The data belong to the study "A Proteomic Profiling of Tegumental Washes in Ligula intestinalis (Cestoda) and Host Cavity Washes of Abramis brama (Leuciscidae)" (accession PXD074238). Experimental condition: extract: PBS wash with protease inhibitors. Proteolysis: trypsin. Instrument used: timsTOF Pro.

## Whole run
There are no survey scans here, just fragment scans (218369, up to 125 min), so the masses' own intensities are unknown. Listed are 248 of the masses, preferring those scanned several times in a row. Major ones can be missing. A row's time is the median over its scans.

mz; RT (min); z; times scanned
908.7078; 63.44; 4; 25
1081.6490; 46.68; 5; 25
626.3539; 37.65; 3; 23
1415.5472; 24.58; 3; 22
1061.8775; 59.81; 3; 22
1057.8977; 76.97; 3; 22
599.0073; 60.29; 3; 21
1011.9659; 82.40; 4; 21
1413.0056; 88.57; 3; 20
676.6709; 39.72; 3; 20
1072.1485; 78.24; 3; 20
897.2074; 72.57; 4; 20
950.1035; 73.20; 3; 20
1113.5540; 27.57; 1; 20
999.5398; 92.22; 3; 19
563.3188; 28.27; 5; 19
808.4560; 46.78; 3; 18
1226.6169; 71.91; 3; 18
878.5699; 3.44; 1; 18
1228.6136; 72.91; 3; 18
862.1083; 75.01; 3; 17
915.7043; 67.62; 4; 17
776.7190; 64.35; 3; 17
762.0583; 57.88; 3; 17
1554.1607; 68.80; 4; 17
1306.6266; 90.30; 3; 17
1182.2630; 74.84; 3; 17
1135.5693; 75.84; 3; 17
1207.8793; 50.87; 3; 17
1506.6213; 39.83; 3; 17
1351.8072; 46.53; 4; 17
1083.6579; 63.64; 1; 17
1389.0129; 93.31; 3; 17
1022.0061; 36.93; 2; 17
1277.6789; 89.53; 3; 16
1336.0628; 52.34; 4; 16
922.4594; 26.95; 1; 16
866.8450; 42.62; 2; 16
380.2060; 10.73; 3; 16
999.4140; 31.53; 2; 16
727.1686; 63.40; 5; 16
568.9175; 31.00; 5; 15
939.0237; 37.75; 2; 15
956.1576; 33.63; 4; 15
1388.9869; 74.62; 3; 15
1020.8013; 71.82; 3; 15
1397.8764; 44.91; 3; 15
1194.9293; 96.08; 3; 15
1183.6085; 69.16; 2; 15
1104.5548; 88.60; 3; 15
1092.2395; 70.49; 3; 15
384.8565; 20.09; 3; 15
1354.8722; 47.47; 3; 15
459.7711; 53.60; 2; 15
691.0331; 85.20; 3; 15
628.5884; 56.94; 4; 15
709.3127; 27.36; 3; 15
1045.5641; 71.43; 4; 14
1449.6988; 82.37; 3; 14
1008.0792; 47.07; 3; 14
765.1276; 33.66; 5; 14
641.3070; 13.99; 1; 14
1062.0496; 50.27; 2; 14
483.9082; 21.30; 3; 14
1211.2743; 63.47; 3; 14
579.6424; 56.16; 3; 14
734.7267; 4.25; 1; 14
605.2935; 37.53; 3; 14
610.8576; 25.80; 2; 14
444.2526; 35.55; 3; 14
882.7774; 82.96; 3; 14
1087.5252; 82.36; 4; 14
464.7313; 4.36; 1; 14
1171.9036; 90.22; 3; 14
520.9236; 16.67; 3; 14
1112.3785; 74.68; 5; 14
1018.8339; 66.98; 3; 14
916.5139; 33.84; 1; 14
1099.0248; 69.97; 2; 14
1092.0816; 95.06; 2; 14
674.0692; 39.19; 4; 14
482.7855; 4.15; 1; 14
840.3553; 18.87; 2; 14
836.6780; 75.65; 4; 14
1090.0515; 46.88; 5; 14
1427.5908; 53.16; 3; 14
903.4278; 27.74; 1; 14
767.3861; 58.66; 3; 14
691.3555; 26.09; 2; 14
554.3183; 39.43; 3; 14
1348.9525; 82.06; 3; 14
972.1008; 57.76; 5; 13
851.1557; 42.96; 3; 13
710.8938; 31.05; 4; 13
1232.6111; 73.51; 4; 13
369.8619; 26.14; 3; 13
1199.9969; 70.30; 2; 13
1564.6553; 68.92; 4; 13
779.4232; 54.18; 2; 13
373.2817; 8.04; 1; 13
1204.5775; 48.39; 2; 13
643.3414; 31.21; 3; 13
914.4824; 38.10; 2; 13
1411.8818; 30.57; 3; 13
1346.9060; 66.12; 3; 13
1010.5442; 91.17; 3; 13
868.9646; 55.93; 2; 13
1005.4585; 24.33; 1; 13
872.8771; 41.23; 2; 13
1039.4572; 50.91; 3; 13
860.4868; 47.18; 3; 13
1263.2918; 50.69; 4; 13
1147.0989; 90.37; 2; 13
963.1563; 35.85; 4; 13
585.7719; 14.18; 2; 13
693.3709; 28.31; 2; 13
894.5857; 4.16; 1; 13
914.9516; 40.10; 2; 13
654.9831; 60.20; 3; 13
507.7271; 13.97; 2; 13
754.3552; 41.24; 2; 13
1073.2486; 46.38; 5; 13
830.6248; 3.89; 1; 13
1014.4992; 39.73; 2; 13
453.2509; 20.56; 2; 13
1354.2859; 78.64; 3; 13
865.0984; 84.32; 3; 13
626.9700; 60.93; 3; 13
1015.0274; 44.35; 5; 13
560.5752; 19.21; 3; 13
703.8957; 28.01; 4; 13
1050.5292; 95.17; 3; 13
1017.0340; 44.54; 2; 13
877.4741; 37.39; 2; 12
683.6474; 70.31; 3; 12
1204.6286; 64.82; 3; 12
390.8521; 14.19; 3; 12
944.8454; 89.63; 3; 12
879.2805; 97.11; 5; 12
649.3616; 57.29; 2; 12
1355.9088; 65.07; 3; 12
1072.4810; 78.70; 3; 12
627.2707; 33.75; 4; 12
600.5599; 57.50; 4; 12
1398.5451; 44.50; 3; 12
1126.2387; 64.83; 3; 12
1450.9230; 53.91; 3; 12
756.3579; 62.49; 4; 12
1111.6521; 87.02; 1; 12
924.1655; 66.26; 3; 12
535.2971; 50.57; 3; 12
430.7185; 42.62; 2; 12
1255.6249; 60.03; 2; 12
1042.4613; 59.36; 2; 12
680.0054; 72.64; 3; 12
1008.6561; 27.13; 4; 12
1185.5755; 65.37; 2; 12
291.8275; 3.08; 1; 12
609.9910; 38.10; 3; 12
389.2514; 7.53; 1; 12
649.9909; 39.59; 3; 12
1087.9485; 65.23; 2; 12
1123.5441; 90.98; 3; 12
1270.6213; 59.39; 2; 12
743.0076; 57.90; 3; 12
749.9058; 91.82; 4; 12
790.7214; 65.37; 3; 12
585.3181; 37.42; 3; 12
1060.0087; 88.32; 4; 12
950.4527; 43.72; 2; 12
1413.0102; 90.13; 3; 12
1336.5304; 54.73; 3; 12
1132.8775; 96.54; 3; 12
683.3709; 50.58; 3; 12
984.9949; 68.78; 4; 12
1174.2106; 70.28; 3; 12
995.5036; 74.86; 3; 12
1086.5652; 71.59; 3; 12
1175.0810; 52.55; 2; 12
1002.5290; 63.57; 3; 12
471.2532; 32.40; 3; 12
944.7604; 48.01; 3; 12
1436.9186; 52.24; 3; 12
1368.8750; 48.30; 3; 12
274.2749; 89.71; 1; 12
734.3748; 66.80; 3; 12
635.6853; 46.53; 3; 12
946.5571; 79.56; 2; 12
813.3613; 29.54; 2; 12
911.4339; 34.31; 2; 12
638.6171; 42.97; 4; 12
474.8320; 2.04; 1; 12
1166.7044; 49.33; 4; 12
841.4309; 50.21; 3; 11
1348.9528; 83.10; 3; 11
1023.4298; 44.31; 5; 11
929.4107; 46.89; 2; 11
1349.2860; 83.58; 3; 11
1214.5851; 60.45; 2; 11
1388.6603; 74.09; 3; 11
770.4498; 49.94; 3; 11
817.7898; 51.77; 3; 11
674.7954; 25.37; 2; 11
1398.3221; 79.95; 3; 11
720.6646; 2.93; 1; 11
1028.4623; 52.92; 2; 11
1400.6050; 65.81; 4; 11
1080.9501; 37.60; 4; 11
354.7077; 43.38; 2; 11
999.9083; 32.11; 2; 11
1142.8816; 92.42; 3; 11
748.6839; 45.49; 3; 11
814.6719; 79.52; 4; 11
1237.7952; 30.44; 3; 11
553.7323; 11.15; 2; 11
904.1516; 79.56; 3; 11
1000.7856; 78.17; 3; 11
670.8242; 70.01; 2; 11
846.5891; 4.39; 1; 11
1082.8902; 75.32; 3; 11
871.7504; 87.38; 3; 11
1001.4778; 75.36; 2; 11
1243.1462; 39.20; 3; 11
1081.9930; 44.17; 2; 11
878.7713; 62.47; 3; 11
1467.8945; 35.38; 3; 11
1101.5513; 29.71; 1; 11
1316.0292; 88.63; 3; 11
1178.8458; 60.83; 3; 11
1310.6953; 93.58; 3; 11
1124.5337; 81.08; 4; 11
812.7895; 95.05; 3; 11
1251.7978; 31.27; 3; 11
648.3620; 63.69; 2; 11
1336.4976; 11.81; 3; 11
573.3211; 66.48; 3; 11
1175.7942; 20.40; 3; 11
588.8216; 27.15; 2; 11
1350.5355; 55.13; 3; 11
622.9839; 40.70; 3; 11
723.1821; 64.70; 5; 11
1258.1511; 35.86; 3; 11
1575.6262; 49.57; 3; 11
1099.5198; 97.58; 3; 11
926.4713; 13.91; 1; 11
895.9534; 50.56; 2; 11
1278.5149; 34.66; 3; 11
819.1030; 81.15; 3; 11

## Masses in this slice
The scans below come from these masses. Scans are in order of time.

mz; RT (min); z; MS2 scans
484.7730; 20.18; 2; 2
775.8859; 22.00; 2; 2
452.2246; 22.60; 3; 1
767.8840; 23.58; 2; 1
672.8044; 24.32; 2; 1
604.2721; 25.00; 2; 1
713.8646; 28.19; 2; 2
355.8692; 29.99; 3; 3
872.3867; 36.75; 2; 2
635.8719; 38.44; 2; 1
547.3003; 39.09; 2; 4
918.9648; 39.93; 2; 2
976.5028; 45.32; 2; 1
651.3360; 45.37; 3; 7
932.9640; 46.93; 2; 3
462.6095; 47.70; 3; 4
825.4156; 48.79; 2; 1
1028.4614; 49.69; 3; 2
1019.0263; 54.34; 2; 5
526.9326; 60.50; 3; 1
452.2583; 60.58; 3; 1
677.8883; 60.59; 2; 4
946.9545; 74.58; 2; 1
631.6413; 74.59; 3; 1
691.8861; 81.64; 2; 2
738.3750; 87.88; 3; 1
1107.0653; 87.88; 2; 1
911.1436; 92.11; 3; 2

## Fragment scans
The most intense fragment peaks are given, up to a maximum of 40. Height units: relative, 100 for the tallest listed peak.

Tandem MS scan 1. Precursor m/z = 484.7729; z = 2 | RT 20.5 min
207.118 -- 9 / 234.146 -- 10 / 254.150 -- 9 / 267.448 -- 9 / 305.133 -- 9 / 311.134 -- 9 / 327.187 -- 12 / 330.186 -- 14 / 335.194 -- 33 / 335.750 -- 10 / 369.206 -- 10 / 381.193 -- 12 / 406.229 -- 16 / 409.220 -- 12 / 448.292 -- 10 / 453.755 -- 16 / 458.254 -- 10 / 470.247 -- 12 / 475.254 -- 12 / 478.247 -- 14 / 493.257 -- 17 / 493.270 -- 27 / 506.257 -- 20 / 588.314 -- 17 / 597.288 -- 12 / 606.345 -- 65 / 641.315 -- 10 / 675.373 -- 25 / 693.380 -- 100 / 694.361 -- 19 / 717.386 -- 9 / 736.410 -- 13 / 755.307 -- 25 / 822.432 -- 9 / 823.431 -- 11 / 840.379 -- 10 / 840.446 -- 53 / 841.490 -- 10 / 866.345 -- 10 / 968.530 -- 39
Ion assignments:
y2 234.15
y3 335.19
y4 406.23
y5 493.26
y6 606.35
y7 693.38
y8 840.45
b8 822.43
y5-H2O 475.25
y7-H2O 675.37
y8-NH3 823.43
b7-H2O 717.39
Candidate sequences:
1. KFSISATSK (high)

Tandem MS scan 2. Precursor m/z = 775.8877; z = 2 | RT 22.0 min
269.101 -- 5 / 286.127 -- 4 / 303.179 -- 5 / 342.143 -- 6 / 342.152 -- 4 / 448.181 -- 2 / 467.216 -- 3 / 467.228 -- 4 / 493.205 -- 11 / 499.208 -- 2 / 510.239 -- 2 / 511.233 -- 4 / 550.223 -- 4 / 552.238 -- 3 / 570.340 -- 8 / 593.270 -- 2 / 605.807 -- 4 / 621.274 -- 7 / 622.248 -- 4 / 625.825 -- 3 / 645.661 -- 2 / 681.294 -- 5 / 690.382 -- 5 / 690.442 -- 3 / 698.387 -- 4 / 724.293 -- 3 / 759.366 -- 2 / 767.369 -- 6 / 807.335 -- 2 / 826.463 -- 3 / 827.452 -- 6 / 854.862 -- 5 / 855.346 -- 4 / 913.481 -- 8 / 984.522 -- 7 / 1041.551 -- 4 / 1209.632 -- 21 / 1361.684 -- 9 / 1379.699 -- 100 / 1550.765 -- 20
Ion assignments: -
Candidate sequences: unknown

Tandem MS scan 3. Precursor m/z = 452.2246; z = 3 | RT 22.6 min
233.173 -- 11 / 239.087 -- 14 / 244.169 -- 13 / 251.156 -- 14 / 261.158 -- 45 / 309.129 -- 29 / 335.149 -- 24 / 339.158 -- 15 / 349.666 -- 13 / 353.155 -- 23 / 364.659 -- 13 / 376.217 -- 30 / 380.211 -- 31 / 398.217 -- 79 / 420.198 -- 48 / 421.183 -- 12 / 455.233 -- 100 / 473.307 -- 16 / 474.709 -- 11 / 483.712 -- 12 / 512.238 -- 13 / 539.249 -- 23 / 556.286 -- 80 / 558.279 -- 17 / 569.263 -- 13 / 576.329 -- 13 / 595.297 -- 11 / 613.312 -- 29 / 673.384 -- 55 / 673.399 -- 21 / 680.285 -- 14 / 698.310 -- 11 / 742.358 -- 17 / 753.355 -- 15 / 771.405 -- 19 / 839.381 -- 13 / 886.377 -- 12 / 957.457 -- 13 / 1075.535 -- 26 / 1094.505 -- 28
Ion assignments:
y5 455.23
y6 556.29
y7 742.36
b2 261.16
b3 398.22
b5 613.31
b8 957.46
b9 1094.51
y6-NH3 539.25
y8-NH3 839.38
y8-NH3²⁺ 420.20
b3-H2O 380.21
b5-H2O 595.30
int(GHGG) 309.13
int(HTN) 353.16
Candidate sequences:
1. FIHTNWTGHGGK (high)

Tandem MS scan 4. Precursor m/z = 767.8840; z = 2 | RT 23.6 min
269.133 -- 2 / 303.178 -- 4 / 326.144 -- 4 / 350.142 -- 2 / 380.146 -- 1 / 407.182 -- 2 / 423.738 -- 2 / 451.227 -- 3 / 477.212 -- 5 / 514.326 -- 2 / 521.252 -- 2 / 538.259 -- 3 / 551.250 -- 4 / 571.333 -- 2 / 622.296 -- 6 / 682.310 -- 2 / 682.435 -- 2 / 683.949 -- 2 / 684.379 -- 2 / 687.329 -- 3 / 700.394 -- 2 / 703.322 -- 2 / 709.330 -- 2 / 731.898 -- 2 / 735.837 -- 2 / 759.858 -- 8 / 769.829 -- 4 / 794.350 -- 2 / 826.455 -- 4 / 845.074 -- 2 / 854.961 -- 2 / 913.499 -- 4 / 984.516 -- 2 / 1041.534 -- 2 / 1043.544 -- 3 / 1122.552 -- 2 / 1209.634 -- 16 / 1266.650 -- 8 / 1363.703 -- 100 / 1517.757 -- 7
Ion assignments: -
Candidate sequences: no peptide assigned

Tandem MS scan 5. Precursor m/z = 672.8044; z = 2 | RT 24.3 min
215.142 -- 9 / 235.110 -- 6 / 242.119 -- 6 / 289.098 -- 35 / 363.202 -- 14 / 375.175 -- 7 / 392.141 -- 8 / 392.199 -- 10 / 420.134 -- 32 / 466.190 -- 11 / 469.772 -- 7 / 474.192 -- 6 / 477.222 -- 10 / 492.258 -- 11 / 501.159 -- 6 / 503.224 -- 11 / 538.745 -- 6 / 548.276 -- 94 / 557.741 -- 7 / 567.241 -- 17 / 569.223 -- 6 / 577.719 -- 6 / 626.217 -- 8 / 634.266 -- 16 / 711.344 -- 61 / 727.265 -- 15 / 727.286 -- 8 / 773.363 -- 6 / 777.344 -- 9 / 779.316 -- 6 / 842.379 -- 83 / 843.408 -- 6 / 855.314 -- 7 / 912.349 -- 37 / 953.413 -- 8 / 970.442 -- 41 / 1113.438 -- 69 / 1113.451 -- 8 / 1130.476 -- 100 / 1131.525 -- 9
Ion assignments: -
Candidate sequences: unassigned

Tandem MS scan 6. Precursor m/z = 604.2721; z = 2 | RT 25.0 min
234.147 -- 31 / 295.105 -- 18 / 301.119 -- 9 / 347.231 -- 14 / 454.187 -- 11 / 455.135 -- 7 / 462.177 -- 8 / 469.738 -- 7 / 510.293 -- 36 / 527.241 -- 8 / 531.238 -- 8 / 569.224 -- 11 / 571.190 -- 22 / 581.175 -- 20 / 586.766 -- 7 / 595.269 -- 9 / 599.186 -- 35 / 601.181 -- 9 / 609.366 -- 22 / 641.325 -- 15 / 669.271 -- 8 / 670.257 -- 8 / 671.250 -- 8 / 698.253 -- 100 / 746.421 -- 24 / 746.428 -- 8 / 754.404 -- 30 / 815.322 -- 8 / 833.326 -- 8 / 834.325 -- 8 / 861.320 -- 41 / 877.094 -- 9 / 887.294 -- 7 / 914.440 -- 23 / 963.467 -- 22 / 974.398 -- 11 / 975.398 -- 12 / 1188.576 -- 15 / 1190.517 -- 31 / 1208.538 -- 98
Ion assignments:
y2 234.15
y3 347.23
y4 510.29
y5 609.37
y6 746.42
y8 963.47
b5 599.19
b6 698.25
b7 861.32
b8 974.40
y9-NH3²⁺ 531.24
b5-H2O 581.18
a5 571.19
a7 833.33
p-H2O²⁺ 595.27
int(GC[+57.0215]HV) 454.19
a7 M+1 834.33
b8 M+1 975.40
Candidate sequences:
1. [+27.9949]-TDGC[+57.0215]HVYLSK (fairly high)

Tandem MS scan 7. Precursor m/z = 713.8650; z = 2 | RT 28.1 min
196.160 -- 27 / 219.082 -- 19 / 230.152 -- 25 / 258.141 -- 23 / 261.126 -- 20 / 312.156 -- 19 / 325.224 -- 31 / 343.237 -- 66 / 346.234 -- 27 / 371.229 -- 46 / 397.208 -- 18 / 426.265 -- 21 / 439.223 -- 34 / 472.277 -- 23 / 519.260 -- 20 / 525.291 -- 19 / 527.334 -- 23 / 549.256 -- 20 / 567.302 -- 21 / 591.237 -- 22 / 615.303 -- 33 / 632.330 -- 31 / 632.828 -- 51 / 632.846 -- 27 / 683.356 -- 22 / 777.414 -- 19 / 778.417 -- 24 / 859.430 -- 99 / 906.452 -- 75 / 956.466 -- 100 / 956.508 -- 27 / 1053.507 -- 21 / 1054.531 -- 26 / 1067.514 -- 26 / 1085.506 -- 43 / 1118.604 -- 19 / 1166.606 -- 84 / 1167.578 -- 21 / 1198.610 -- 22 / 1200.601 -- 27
Ion assignments:
y7 777.41
y8 906.45
y9 1053.51
y10 1166.61
y11²⁺ 632.33
b2 261.13
Candidate sequences:
1. YPIFEGQETSKK (fairly high)

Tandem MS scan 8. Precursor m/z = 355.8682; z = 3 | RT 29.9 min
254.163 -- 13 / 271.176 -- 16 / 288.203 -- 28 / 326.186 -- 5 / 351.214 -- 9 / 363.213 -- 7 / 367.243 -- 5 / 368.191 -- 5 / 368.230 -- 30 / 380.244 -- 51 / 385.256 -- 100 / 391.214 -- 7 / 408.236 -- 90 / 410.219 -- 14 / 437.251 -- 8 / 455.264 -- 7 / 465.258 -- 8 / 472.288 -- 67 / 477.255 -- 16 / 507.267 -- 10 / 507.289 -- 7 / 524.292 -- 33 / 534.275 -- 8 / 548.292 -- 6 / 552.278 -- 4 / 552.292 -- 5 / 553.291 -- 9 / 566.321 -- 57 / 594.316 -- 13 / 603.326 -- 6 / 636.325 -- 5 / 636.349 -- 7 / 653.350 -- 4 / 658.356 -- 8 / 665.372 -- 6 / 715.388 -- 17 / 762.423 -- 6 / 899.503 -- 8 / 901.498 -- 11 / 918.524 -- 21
Ion assignments:
y2 288.20
y3 385.26
y4 472.29
y6 715.39
b2 254.16
b3 351.21
b4 408.24
b5 594.32
y2-NH3 271.18
y3-H2O 367.24
y3-NH3 368.23
y4-NH3 455.26
a4 380.24
a5 566.32
Candidate sequences:
1. RPPGWSPLR (high)

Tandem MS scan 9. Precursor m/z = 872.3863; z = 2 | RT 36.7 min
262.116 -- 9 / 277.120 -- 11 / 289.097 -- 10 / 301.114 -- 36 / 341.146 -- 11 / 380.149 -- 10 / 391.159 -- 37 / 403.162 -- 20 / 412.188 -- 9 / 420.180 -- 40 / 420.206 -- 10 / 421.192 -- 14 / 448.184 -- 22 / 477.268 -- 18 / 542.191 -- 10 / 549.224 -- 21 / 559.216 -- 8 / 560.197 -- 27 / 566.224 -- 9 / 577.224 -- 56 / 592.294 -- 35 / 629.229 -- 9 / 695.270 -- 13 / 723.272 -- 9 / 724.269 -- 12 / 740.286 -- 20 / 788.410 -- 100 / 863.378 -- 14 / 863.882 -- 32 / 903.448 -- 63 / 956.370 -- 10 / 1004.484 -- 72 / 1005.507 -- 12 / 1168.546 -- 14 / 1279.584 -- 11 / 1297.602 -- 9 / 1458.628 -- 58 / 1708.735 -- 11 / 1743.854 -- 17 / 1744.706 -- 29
Ion assignments:
y5 477.27
y6 592.29
y8 788.41
y9 903.45
y10 1004.48
b3 301.11
b4 448.18
b5 577.22
b6 740.29
b8 956.37
y12-NH3 1279.58
b5-H2O 559.22
b5-NH3 560.20
b6-NH3 723.27
p-H2O²⁺ 863.38
p-NH3²⁺ 863.88
int(FE) 277.12
int(NFE) 391.16
Candidate sequences:
1. ADNFEYTDPVDGSVSK (high)

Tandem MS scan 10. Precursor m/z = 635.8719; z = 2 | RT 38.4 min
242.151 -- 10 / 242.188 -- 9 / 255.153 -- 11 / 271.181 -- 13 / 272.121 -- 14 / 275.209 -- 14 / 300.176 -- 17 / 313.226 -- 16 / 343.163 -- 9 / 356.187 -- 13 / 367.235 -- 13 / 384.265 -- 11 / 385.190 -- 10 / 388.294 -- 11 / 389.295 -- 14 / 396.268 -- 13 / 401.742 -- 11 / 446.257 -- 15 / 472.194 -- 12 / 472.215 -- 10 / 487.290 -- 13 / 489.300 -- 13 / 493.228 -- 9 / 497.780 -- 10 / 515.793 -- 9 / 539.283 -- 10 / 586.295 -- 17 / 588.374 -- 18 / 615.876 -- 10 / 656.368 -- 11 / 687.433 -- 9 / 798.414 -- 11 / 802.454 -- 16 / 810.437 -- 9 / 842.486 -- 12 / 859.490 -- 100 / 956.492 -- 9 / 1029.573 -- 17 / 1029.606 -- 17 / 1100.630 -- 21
Ion assignments:
y2 275.21
y3 388.29
y5 588.37
y6 687.43
y7 802.45
y7²⁺ 401.74
y8 859.49
y10 1029.61
y11 1100.63
b3 242.15
int(GLGD) 343.16
Candidate sequences:
1. GIAGLGDVAEIKK (high)

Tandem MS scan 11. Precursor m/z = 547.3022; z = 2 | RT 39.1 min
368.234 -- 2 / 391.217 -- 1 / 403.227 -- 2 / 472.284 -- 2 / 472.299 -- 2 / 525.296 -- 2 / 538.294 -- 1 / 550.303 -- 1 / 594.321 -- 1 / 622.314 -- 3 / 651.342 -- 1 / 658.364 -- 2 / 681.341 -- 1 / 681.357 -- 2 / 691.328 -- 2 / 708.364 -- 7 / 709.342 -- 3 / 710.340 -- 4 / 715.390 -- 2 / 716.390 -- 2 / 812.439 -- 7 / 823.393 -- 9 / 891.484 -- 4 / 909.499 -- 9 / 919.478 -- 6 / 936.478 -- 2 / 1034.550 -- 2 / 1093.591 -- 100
Against scan 8, this peptide measures about 28.01 Da heavier. The peaks in common include scan 8's y4 and y6. Shifted by that mass: that scan's b5 to 622.31.
Ion assignments:
y4 472.28
y5 658.36
y6 715.39
y7 812.44
y8 909.50
b5 622.31
b6 709.34
b8 919.48
y3-NH3 368.23
y8-H2O 891.48
b6-H2O 691.33
p-H2O²⁺ 538.29
p 1093.59
Candidate sequences:
1. [+27.9949]-RPPGWSPLR (fairly high)

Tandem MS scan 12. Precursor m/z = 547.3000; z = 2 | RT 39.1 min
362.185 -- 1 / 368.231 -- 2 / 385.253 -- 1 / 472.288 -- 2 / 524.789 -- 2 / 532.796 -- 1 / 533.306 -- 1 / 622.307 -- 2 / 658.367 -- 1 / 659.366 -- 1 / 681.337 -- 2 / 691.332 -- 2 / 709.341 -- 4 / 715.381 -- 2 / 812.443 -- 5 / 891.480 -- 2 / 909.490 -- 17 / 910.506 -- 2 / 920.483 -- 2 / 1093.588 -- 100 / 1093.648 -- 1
The same precursor as scan 11 and at about the same time. Shared peaks include that scan's b5, b6, y4, y5, y6, y7 and y8.
Ion assignments:
y3 385.25
y4 472.29
y5 658.37
y6 715.38
y7 812.44
y8 909.49
b5 622.31
b6 709.34
y3-NH3 368.23
y8-H2O 891.48
b3-NH3 362.19
b6-H2O 691.33
p 1093.59
Candidate sequences:
1. [+27.9949]-RPPGWSPLR (fairly high)

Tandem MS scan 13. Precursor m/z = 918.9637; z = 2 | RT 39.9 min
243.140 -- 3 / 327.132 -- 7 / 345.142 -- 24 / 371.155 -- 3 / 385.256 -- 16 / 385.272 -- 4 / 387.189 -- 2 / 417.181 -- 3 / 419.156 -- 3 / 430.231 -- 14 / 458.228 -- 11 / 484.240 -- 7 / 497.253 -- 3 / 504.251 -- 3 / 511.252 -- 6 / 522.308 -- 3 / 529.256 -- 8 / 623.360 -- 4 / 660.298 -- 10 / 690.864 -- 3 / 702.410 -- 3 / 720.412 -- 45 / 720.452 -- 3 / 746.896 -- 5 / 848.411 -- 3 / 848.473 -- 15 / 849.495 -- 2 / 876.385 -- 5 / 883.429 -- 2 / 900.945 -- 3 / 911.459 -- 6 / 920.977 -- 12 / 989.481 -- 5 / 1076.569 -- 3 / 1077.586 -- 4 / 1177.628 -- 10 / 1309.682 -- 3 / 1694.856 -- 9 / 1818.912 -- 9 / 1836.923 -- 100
Ion assignments:
y3 385.26
y4 522.31
y5 623.36
y6 720.41
y7 848.47
y9 1076.57
y10 1177.63
y13²⁺ 746.90
y15 1694.86
b4 345.14
b5 458.23
b6 529.26
b7 660.30
b9 876.39
b10 989.48
y6-H2O 702.41
b4-H2O 327.13
b6-H2O 511.25
a5 430.23
p 1836.92
int(ASDI) 387.19
int(AMTD) 419.16
Candidate sequences:
1. AASDIAMTDLQPTHPIR (high)

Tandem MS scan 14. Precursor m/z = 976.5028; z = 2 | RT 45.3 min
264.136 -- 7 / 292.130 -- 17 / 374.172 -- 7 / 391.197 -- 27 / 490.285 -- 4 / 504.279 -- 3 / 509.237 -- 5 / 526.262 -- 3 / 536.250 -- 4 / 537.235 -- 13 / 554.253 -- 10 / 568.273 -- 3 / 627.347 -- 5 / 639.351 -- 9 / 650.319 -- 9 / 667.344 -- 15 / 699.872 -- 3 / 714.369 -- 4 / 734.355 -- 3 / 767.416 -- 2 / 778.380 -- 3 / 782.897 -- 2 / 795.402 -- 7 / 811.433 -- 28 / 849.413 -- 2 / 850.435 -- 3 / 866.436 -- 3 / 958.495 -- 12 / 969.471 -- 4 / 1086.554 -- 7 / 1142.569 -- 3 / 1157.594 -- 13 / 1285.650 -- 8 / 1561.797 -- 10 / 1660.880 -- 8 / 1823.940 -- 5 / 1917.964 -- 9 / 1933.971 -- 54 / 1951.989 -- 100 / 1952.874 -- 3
Ion assignments: -
Candidate sequences: none found

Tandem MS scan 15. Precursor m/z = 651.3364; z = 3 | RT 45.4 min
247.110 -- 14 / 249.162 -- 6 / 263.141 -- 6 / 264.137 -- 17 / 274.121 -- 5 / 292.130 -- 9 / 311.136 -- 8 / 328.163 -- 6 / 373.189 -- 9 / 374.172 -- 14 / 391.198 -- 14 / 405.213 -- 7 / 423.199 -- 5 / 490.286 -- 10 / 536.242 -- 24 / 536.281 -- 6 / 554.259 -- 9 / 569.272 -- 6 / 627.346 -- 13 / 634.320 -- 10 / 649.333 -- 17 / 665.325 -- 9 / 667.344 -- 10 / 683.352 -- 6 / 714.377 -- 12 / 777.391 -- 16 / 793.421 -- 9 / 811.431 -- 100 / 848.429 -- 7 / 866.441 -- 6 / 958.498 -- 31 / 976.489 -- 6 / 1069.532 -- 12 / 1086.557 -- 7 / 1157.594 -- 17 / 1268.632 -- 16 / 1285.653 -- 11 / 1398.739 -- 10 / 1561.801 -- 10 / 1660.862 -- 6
Ion assignments:
y4 490.29
y5 627.35
b2 292.13
b3 391.20
b4 554.26
b5 667.34
b7 866.44
b2-H2O 274.12
b3-H2O 373.19
b3-NH3 374.17
b5-H2O 649.33
b6-H2O 777.39
b7-H2O 848.43
a2 264.14
int(YLQ) 405.21
Candidate sequences:
1. QYVYLQAIFPTHTLEK isolated at M+1 (very low)

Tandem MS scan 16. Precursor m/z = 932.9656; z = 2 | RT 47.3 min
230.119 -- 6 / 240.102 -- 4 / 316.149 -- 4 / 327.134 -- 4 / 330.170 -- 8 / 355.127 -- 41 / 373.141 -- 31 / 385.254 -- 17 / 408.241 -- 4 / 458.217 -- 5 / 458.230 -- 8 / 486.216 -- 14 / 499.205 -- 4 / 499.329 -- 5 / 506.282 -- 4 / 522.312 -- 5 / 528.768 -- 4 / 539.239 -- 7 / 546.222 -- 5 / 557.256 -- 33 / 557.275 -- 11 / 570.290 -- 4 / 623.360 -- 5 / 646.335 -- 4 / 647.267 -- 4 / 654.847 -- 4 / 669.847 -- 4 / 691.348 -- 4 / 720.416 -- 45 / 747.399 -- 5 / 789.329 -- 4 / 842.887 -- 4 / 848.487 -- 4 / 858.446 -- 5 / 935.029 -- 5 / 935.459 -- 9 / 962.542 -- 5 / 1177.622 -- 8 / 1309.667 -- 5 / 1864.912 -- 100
Compared with scan 13, this peptide measures about 28.00 Da heavier. Shared peaks include scan 13's y3, y4, y5, y6, y7 and y10. Shifted by that mass: scan 13's b4 to 373.14, b6 to 557.26.
Ion assignments:
y3 385.25
y4 522.31
y5 623.36
y6 720.42
y7 848.49
y10 1177.62
y11²⁺ 654.85
b4 373.14
b5 486.22
b6 557.26
b8 789.33
y11-NH3²⁺ 646.34
b3-H2O 240.10
b4-H2O 355.13
b6-H2O 539.24
p 1864.91
int(SDI) 316.15
Candidate sequences:
1. [+27.9949]-AASDIAMTDLQPTHPIR (fairly high)

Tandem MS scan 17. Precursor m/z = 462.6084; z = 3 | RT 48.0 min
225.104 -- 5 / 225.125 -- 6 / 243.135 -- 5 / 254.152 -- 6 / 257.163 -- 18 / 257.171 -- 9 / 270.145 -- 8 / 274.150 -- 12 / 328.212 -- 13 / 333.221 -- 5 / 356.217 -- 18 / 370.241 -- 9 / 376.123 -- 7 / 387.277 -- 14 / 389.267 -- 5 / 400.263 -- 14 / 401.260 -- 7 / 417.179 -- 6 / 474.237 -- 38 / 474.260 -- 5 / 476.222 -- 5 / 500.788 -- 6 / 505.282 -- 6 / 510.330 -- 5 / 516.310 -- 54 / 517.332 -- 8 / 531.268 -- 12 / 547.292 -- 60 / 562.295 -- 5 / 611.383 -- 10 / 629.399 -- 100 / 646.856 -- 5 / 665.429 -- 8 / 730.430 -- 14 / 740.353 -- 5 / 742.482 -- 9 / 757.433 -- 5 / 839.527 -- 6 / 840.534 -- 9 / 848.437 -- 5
Ion assignments: -
Candidate sequences: unassigned

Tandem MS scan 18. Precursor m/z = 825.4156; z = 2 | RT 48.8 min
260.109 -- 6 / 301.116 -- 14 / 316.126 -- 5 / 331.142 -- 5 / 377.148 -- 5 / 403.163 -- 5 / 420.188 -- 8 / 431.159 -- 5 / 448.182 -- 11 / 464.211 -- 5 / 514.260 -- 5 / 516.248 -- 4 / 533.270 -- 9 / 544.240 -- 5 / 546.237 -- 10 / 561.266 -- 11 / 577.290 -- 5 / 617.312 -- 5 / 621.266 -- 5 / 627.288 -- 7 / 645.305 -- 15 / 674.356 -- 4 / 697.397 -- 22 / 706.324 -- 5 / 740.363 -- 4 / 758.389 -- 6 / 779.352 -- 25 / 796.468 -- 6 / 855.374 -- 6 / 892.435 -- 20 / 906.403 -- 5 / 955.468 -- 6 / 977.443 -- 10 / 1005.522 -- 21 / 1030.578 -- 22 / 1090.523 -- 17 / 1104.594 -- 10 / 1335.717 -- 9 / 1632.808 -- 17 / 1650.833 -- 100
Ion assignments:
y4 464.21
y5 577.29
y7 779.35
y8 892.44
y9 1005.52
y10 1104.59
b3 260.11
b4 331.14
b6 546.24
b7 645.31
b8 758.39
b7-H2O 627.29
a7 617.31
Candidate sequences:
1. AMGASQVIISDLSSDR (high)
Another precursor seems to contribute: WEGTFPHVPNITPR/2 at m/z 825.92, with b5 621.27, y6 697.40, y7 796.47, b7 855.37, y9 1030.58, y12 1335.72

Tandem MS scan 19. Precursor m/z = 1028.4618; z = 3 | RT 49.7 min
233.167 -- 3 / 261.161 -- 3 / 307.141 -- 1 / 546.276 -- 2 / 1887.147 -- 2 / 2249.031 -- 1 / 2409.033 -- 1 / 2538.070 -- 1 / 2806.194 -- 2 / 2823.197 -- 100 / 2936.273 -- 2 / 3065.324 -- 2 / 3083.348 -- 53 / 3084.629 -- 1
Ion assignments:
y2 307.14
y22 2249.03
y23 2409.03
y24 2538.07
y27 2823.20
y28 2936.27
b2 261.16
b5 546.28
y27-NH3 2806.19
a2 233.17
p 3083.35
Candidate sequences:
1. FLPGMEC[+57.0215]AGDLEGKVDSC[+57.0215]QGDSGGPLVC[+57.0215]K (low)

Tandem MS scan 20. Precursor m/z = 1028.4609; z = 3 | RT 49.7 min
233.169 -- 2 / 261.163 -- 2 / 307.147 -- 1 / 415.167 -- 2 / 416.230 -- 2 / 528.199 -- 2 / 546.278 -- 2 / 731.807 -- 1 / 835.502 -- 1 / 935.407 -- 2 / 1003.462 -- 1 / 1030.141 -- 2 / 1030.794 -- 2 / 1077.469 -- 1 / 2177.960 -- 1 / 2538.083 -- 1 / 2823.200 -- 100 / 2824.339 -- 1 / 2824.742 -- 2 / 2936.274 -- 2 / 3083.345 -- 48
Ion assignments:
y2 307.15
y19²⁺ 1003.46
y21 2177.96
y24 2538.08
y27 2823.20
y28 2936.27
b2 261.16
b5 546.28
y14-NH3²⁺ 731.81
a2 233.17
p 3083.35
Candidate sequences:
1. FLPGMEC[+57.0215]AGDLEGKVDSC[+57.0215]QGDSGGPLVC[+57.0215]K (low)

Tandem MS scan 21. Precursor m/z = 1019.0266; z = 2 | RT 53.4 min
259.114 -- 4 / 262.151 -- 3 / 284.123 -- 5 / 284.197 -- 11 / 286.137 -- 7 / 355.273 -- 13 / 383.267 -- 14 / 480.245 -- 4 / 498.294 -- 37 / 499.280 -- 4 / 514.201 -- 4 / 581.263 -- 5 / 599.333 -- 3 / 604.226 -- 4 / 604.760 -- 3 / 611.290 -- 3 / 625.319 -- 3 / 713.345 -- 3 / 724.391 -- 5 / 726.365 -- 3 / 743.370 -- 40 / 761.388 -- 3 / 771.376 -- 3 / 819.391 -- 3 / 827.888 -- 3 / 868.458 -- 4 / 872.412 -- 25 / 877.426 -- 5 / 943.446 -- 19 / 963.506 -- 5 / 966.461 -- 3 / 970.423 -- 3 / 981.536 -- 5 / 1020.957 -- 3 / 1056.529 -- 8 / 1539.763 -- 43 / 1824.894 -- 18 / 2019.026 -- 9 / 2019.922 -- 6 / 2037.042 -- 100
Ion assignments:
y6 743.37
y7 872.41
y8 943.45
y9 1056.53
y14 1539.76
y15²⁺ 827.89
y16²⁺ 877.43
y17 1824.89
b3 284.20
b4 383.27
b5 498.29
b7 724.39
b9 868.46
b10 981.54
y13-NH3²⁺ 713.35
y14-H2O²⁺ 761.39
y15-NH3²⁺ 819.39
b10-H2O 963.51
a4 355.27
p 2037.04
int(PEG) 284.12
int(AVD) 286.14
Candidate sequences:
1. IVAVDPEGSILAEPDELNR (high)

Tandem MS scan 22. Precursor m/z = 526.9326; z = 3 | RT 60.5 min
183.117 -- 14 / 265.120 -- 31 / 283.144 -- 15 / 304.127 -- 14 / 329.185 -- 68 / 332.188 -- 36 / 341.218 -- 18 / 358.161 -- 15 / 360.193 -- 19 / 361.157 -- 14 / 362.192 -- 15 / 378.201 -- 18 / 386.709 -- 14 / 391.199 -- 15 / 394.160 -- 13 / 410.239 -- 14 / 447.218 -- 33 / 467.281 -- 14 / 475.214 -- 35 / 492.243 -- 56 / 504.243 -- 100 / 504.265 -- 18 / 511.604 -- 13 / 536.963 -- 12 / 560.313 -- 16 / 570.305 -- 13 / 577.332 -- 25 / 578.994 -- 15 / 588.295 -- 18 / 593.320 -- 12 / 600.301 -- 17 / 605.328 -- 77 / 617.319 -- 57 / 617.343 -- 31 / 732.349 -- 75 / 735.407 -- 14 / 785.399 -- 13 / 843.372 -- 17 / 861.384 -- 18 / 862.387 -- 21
Ion assignments:
y3 332.19
y4 447.22
y5 504.24
y6 617.32
y7 732.35
y8 861.38
b2 265.12
b3 378.20
b4 492.24
b5 605.33
y6-NH3 600.30
y7-NH3²⁺ 358.16
y8-H2O 843.37
b3-H2O 360.19
b4-NH3 475.21
b5-NH3 588.30
a5 577.33
int(LNI) 341.22
Candidate sequences:
1. YTLNILEDLGDGQK (high)

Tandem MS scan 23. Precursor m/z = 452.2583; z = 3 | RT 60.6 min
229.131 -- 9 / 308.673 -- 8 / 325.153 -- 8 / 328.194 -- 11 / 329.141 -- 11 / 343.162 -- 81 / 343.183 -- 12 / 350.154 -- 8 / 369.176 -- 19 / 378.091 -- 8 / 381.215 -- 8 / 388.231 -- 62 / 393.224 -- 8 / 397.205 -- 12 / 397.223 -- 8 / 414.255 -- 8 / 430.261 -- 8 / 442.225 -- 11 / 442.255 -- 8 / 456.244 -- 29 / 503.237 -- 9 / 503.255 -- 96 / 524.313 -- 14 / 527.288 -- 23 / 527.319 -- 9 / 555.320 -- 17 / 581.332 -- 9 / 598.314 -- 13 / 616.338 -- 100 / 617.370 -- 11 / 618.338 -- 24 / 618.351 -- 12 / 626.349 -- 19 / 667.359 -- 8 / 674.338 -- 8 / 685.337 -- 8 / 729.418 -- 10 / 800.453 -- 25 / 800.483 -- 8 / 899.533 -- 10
Ion assignments:
y3 388.23
y4 503.26
y5 616.34
y5²⁺ 308.67
y6 729.42
y7 800.45
y8 899.53
b3 343.16
b4 456.24
b5 555.32
b6 626.35
b3-H2O 325.15
a5 527.32
int(DNLV) 442.23
Candidate sequences:
1. LDNLVAILDVNR (high)

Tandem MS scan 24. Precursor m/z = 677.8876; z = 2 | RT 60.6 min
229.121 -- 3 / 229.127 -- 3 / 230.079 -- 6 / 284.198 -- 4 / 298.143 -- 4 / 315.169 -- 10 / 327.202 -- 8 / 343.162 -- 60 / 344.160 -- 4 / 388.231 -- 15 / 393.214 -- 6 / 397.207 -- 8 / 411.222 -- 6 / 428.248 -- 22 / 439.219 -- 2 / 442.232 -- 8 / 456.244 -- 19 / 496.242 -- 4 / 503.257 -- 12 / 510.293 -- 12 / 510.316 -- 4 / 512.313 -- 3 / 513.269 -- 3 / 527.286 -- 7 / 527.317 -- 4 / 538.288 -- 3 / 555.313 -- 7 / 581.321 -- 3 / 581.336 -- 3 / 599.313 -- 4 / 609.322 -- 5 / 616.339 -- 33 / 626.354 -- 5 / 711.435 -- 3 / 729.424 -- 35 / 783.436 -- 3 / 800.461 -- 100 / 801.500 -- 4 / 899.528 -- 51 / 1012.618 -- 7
Same neutral mass as scan 23, at another charge and at about the same time. Shared peaks include that scan's b5, b6, y3, y4, y5, y6, y7 and y8.
Ion assignments:
y3 388.23
y4 503.26
y5 616.34
y6 729.42
y7 800.46
y8 899.53
y9 1012.62
b2 229.12
b3 343.16
b4 456.24
b5 555.31
b6 626.35
y5-NH3 599.31
y7-NH3 783.44
b4-NH3 439.22
b5-NH3 538.29
b6-NH3 609.32
a3 315.17
a4 428.25
a5 527.32
int(DN) 230.08
int(LVA) 284.20
int(NLV) 327.20
int(DNLV) 442.23
Candidate sequences:
1. LDNLVAILDVNR (high)

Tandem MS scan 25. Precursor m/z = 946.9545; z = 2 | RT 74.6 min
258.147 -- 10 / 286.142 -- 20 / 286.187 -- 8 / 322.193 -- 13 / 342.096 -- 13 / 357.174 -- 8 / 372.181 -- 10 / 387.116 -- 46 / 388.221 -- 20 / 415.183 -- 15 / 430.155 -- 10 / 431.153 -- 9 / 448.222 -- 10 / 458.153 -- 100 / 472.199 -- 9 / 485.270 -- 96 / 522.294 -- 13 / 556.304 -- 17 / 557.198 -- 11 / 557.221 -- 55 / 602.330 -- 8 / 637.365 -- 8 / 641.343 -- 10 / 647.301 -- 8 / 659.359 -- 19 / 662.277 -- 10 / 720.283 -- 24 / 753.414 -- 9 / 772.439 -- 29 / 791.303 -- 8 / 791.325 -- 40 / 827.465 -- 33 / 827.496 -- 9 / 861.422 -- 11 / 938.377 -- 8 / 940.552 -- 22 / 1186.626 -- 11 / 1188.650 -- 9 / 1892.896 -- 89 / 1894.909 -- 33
Ion assignments:
y2 322.19
y4 522.29
y5 659.36
y6 772.44
y10 1186.63
b3 286.14
b4 415.18
y5-H2O 641.34
y9-H2O²⁺ 556.30
a3 258.15
p 1892.90
Candidate sequences:
1. GDLEEYGEDLLHTVFR (fairly high)

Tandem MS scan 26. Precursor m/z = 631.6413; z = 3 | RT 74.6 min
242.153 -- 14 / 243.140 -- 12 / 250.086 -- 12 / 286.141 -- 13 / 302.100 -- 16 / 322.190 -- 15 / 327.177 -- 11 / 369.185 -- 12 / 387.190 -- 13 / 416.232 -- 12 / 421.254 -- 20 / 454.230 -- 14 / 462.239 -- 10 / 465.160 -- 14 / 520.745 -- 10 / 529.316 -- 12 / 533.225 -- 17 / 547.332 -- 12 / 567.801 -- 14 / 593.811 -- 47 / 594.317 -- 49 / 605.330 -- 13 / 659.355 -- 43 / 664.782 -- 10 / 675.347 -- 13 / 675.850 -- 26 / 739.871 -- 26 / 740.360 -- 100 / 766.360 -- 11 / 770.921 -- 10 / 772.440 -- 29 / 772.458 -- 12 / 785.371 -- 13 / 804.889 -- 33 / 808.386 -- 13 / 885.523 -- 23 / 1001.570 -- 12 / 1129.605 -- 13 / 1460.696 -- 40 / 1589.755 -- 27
Same neutral mass as scan 25, at another charge and at about the same time. Recurring here: scan 25's b3, y2, y5 and y6.
Ion assignments:
y2 322.19
y3 421.25
y5 659.36
y6 772.44
y7 885.52
y9 1129.61
y10²⁺ 593.81
y11²⁺ 675.35
y12²⁺ 739.87
b3 286.14
y12-H2O 1460.70
y13-H2O 1589.76
int(GED) 302.10
int(YGED) 465.16
y10²⁺ M+1 594.32
Candidate sequences:
1. GDLEEYGEDLLHTVFR (high)

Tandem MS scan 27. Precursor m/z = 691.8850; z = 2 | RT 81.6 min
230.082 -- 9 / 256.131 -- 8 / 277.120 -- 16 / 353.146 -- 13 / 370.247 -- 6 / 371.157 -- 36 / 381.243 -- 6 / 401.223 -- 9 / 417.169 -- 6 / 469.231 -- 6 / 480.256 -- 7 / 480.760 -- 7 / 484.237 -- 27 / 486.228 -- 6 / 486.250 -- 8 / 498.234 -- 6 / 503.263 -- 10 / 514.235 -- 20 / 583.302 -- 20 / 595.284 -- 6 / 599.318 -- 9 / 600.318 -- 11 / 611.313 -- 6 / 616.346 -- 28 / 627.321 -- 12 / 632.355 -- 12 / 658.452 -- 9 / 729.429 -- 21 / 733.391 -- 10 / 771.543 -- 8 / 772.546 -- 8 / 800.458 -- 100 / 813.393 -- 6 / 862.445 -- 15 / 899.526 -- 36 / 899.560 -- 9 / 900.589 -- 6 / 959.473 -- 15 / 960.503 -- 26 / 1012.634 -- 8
Against scan 24, this peptide measures about 27.99 Da heavier. The peaks in common include scan 24's y4, y5, y6, y7, y8 and y9. Shifted by that mass: scan 24's b3 to 371.16, b4 to 484.24, b5 to 583.30.
Ion assignments:
y4 503.26
y5 616.35
y6 729.43
y7 800.46
y8 899.53
y9 1012.63
b3 371.16
b4 484.24
b5 583.30
y4-NH3 486.23
y5-NH3 599.32
b3-H2O 353.15
Candidate sequences:
1. [+27.9949]-LDNLVAILDVNR (fairly high)

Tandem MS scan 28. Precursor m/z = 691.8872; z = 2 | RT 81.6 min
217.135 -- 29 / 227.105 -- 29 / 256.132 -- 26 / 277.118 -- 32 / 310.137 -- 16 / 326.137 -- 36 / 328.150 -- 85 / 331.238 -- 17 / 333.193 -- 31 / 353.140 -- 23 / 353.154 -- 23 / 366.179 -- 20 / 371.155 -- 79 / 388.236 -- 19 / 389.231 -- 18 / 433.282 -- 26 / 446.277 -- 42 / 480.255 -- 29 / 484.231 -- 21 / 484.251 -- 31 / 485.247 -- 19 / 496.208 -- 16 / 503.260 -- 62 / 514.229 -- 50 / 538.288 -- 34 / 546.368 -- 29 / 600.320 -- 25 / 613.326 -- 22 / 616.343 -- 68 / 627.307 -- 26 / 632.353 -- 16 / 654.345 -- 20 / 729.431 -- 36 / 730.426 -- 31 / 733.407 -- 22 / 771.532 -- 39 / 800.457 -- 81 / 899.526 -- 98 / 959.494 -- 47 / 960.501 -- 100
Same precursor as scan 27 and at about the same time. The peaks in common include scan 27's b3, b4, y4, y5, y6, y7 and y8.
Ion assignments:
y3 388.24
y4 503.26
y5 616.34
y6 729.43
y7 800.46
y8 899.53
b3 371.16
b4 484.23
b6 654.35
y4-H2O 485.25
b3-H2O 353.14
Candidate sequences:
1. [+27.9949]-LDNLVAILDVNR (medium)

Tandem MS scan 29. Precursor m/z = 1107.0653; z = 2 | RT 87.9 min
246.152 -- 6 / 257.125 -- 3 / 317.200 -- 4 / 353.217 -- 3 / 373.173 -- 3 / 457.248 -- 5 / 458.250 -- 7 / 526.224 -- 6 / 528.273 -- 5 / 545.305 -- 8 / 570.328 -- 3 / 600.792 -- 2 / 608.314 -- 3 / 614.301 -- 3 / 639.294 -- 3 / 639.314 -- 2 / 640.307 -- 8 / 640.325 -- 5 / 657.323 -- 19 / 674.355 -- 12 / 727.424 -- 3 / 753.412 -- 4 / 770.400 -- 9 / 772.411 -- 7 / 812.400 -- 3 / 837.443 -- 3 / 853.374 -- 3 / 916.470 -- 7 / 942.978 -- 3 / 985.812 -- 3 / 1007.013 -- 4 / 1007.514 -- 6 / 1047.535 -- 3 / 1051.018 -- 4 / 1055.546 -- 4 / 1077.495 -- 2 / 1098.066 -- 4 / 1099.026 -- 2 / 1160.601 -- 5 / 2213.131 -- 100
Ion assignments:
y2 246.15
y5 545.31
y6 674.36
y8 916.47
y17²⁺ 942.98
y18²⁺ 1007.01
b4 457.25
b5 528.27
b6 657.32
b7 770.40
b10 1055.55
b6-H2O 639.31
p-H2O²⁺ 1098.07
p 2213.13
y18²⁺ M+1 1007.51
Candidate sequences:
1. LSQQAELGDILEEIEDLAAR (high)

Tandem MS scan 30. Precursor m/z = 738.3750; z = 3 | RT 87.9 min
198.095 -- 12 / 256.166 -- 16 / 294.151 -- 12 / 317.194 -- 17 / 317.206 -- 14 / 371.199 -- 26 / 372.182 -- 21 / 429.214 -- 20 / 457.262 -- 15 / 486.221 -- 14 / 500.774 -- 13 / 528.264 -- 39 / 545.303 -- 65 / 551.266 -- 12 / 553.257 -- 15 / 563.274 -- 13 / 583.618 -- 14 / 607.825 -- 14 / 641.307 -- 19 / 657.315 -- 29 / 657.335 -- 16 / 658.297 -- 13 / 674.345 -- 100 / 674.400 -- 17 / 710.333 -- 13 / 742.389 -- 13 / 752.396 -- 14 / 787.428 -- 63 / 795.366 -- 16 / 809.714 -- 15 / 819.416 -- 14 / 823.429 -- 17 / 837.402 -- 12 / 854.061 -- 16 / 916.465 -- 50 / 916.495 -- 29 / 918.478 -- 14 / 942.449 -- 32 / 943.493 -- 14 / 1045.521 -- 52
Same neutral mass as scan 29, at another charge and at about the same time. Shared peaks include that scan's b6, y5, y6 and y8.
Ion assignments:
y3 317.19
y5 545.30
y6 674.35
y7 787.43
y8 916.47
y9 1045.52
b6 657.32
b9 942.45
b7-H2O 752.40
int(LAA) 256.17
Candidate sequences:
1. LSQQAELGDILEEIEDLAAR (fairly high)

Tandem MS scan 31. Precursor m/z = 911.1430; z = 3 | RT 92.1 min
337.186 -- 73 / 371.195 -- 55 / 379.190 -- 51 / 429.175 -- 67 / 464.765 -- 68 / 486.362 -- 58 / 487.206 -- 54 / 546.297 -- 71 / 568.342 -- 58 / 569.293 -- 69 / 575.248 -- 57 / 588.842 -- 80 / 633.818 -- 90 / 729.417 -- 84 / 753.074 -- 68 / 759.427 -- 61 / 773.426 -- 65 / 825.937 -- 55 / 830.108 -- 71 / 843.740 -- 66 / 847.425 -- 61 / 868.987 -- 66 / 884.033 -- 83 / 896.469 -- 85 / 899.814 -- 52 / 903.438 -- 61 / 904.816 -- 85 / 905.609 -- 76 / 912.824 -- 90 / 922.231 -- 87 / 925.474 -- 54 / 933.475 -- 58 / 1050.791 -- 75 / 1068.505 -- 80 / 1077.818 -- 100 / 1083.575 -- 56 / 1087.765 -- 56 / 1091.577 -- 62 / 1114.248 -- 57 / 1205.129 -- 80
Ion assignments: -
Candidate sequences: unidentified

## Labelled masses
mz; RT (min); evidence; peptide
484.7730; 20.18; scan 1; KFSISATSK
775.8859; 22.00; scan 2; not assigned
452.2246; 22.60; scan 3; FIHTNWTGHGGK
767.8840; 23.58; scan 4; not assigned
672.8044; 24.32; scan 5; not assigned
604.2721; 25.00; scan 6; [+27.9949]-TDGC[+57.0215]HVYLSK
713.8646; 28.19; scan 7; YPIFEGQETSKK
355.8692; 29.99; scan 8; RPPGWSPLR
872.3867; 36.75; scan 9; ADNFEYTDPVDGSVSK
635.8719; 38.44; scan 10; GIAGLGDVAEIKK
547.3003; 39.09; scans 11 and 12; [+27.9949]-RPPGWSPLR
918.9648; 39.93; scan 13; AASDIAMTDLQPTHPIR
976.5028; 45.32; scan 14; not assigned
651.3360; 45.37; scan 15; QYVYLQAIFPTHTLEK isolated at M+1 (only a guess)
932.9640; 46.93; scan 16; [+27.9949]-AASDIAMTDLQPTHPIR
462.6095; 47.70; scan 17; not assigned
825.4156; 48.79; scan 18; AMGASQVIISDLSSDR
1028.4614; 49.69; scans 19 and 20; FLPGMEC[+57.0215]AGDLEGKVDSC[+57.0215]QGDSGGPLVC[+57.0215]K (uncertain)
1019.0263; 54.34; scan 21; IVAVDPEGSILAEPDELNR
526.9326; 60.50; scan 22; YTLNILEDLGDGQK
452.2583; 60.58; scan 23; LDNLVAILDVNR
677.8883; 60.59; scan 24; LDNLVAILDVNR
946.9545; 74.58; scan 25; GDLEEYGEDLLHTVFR
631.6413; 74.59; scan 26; GDLEEYGEDLLHTVFR
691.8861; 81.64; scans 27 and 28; [+27.9949]-LDNLVAILDVNR
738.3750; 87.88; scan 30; LSQQAELGDILEEIEDLAAR
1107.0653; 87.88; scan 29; LSQQAELGDILEEIEDLAAR
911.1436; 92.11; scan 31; not assigned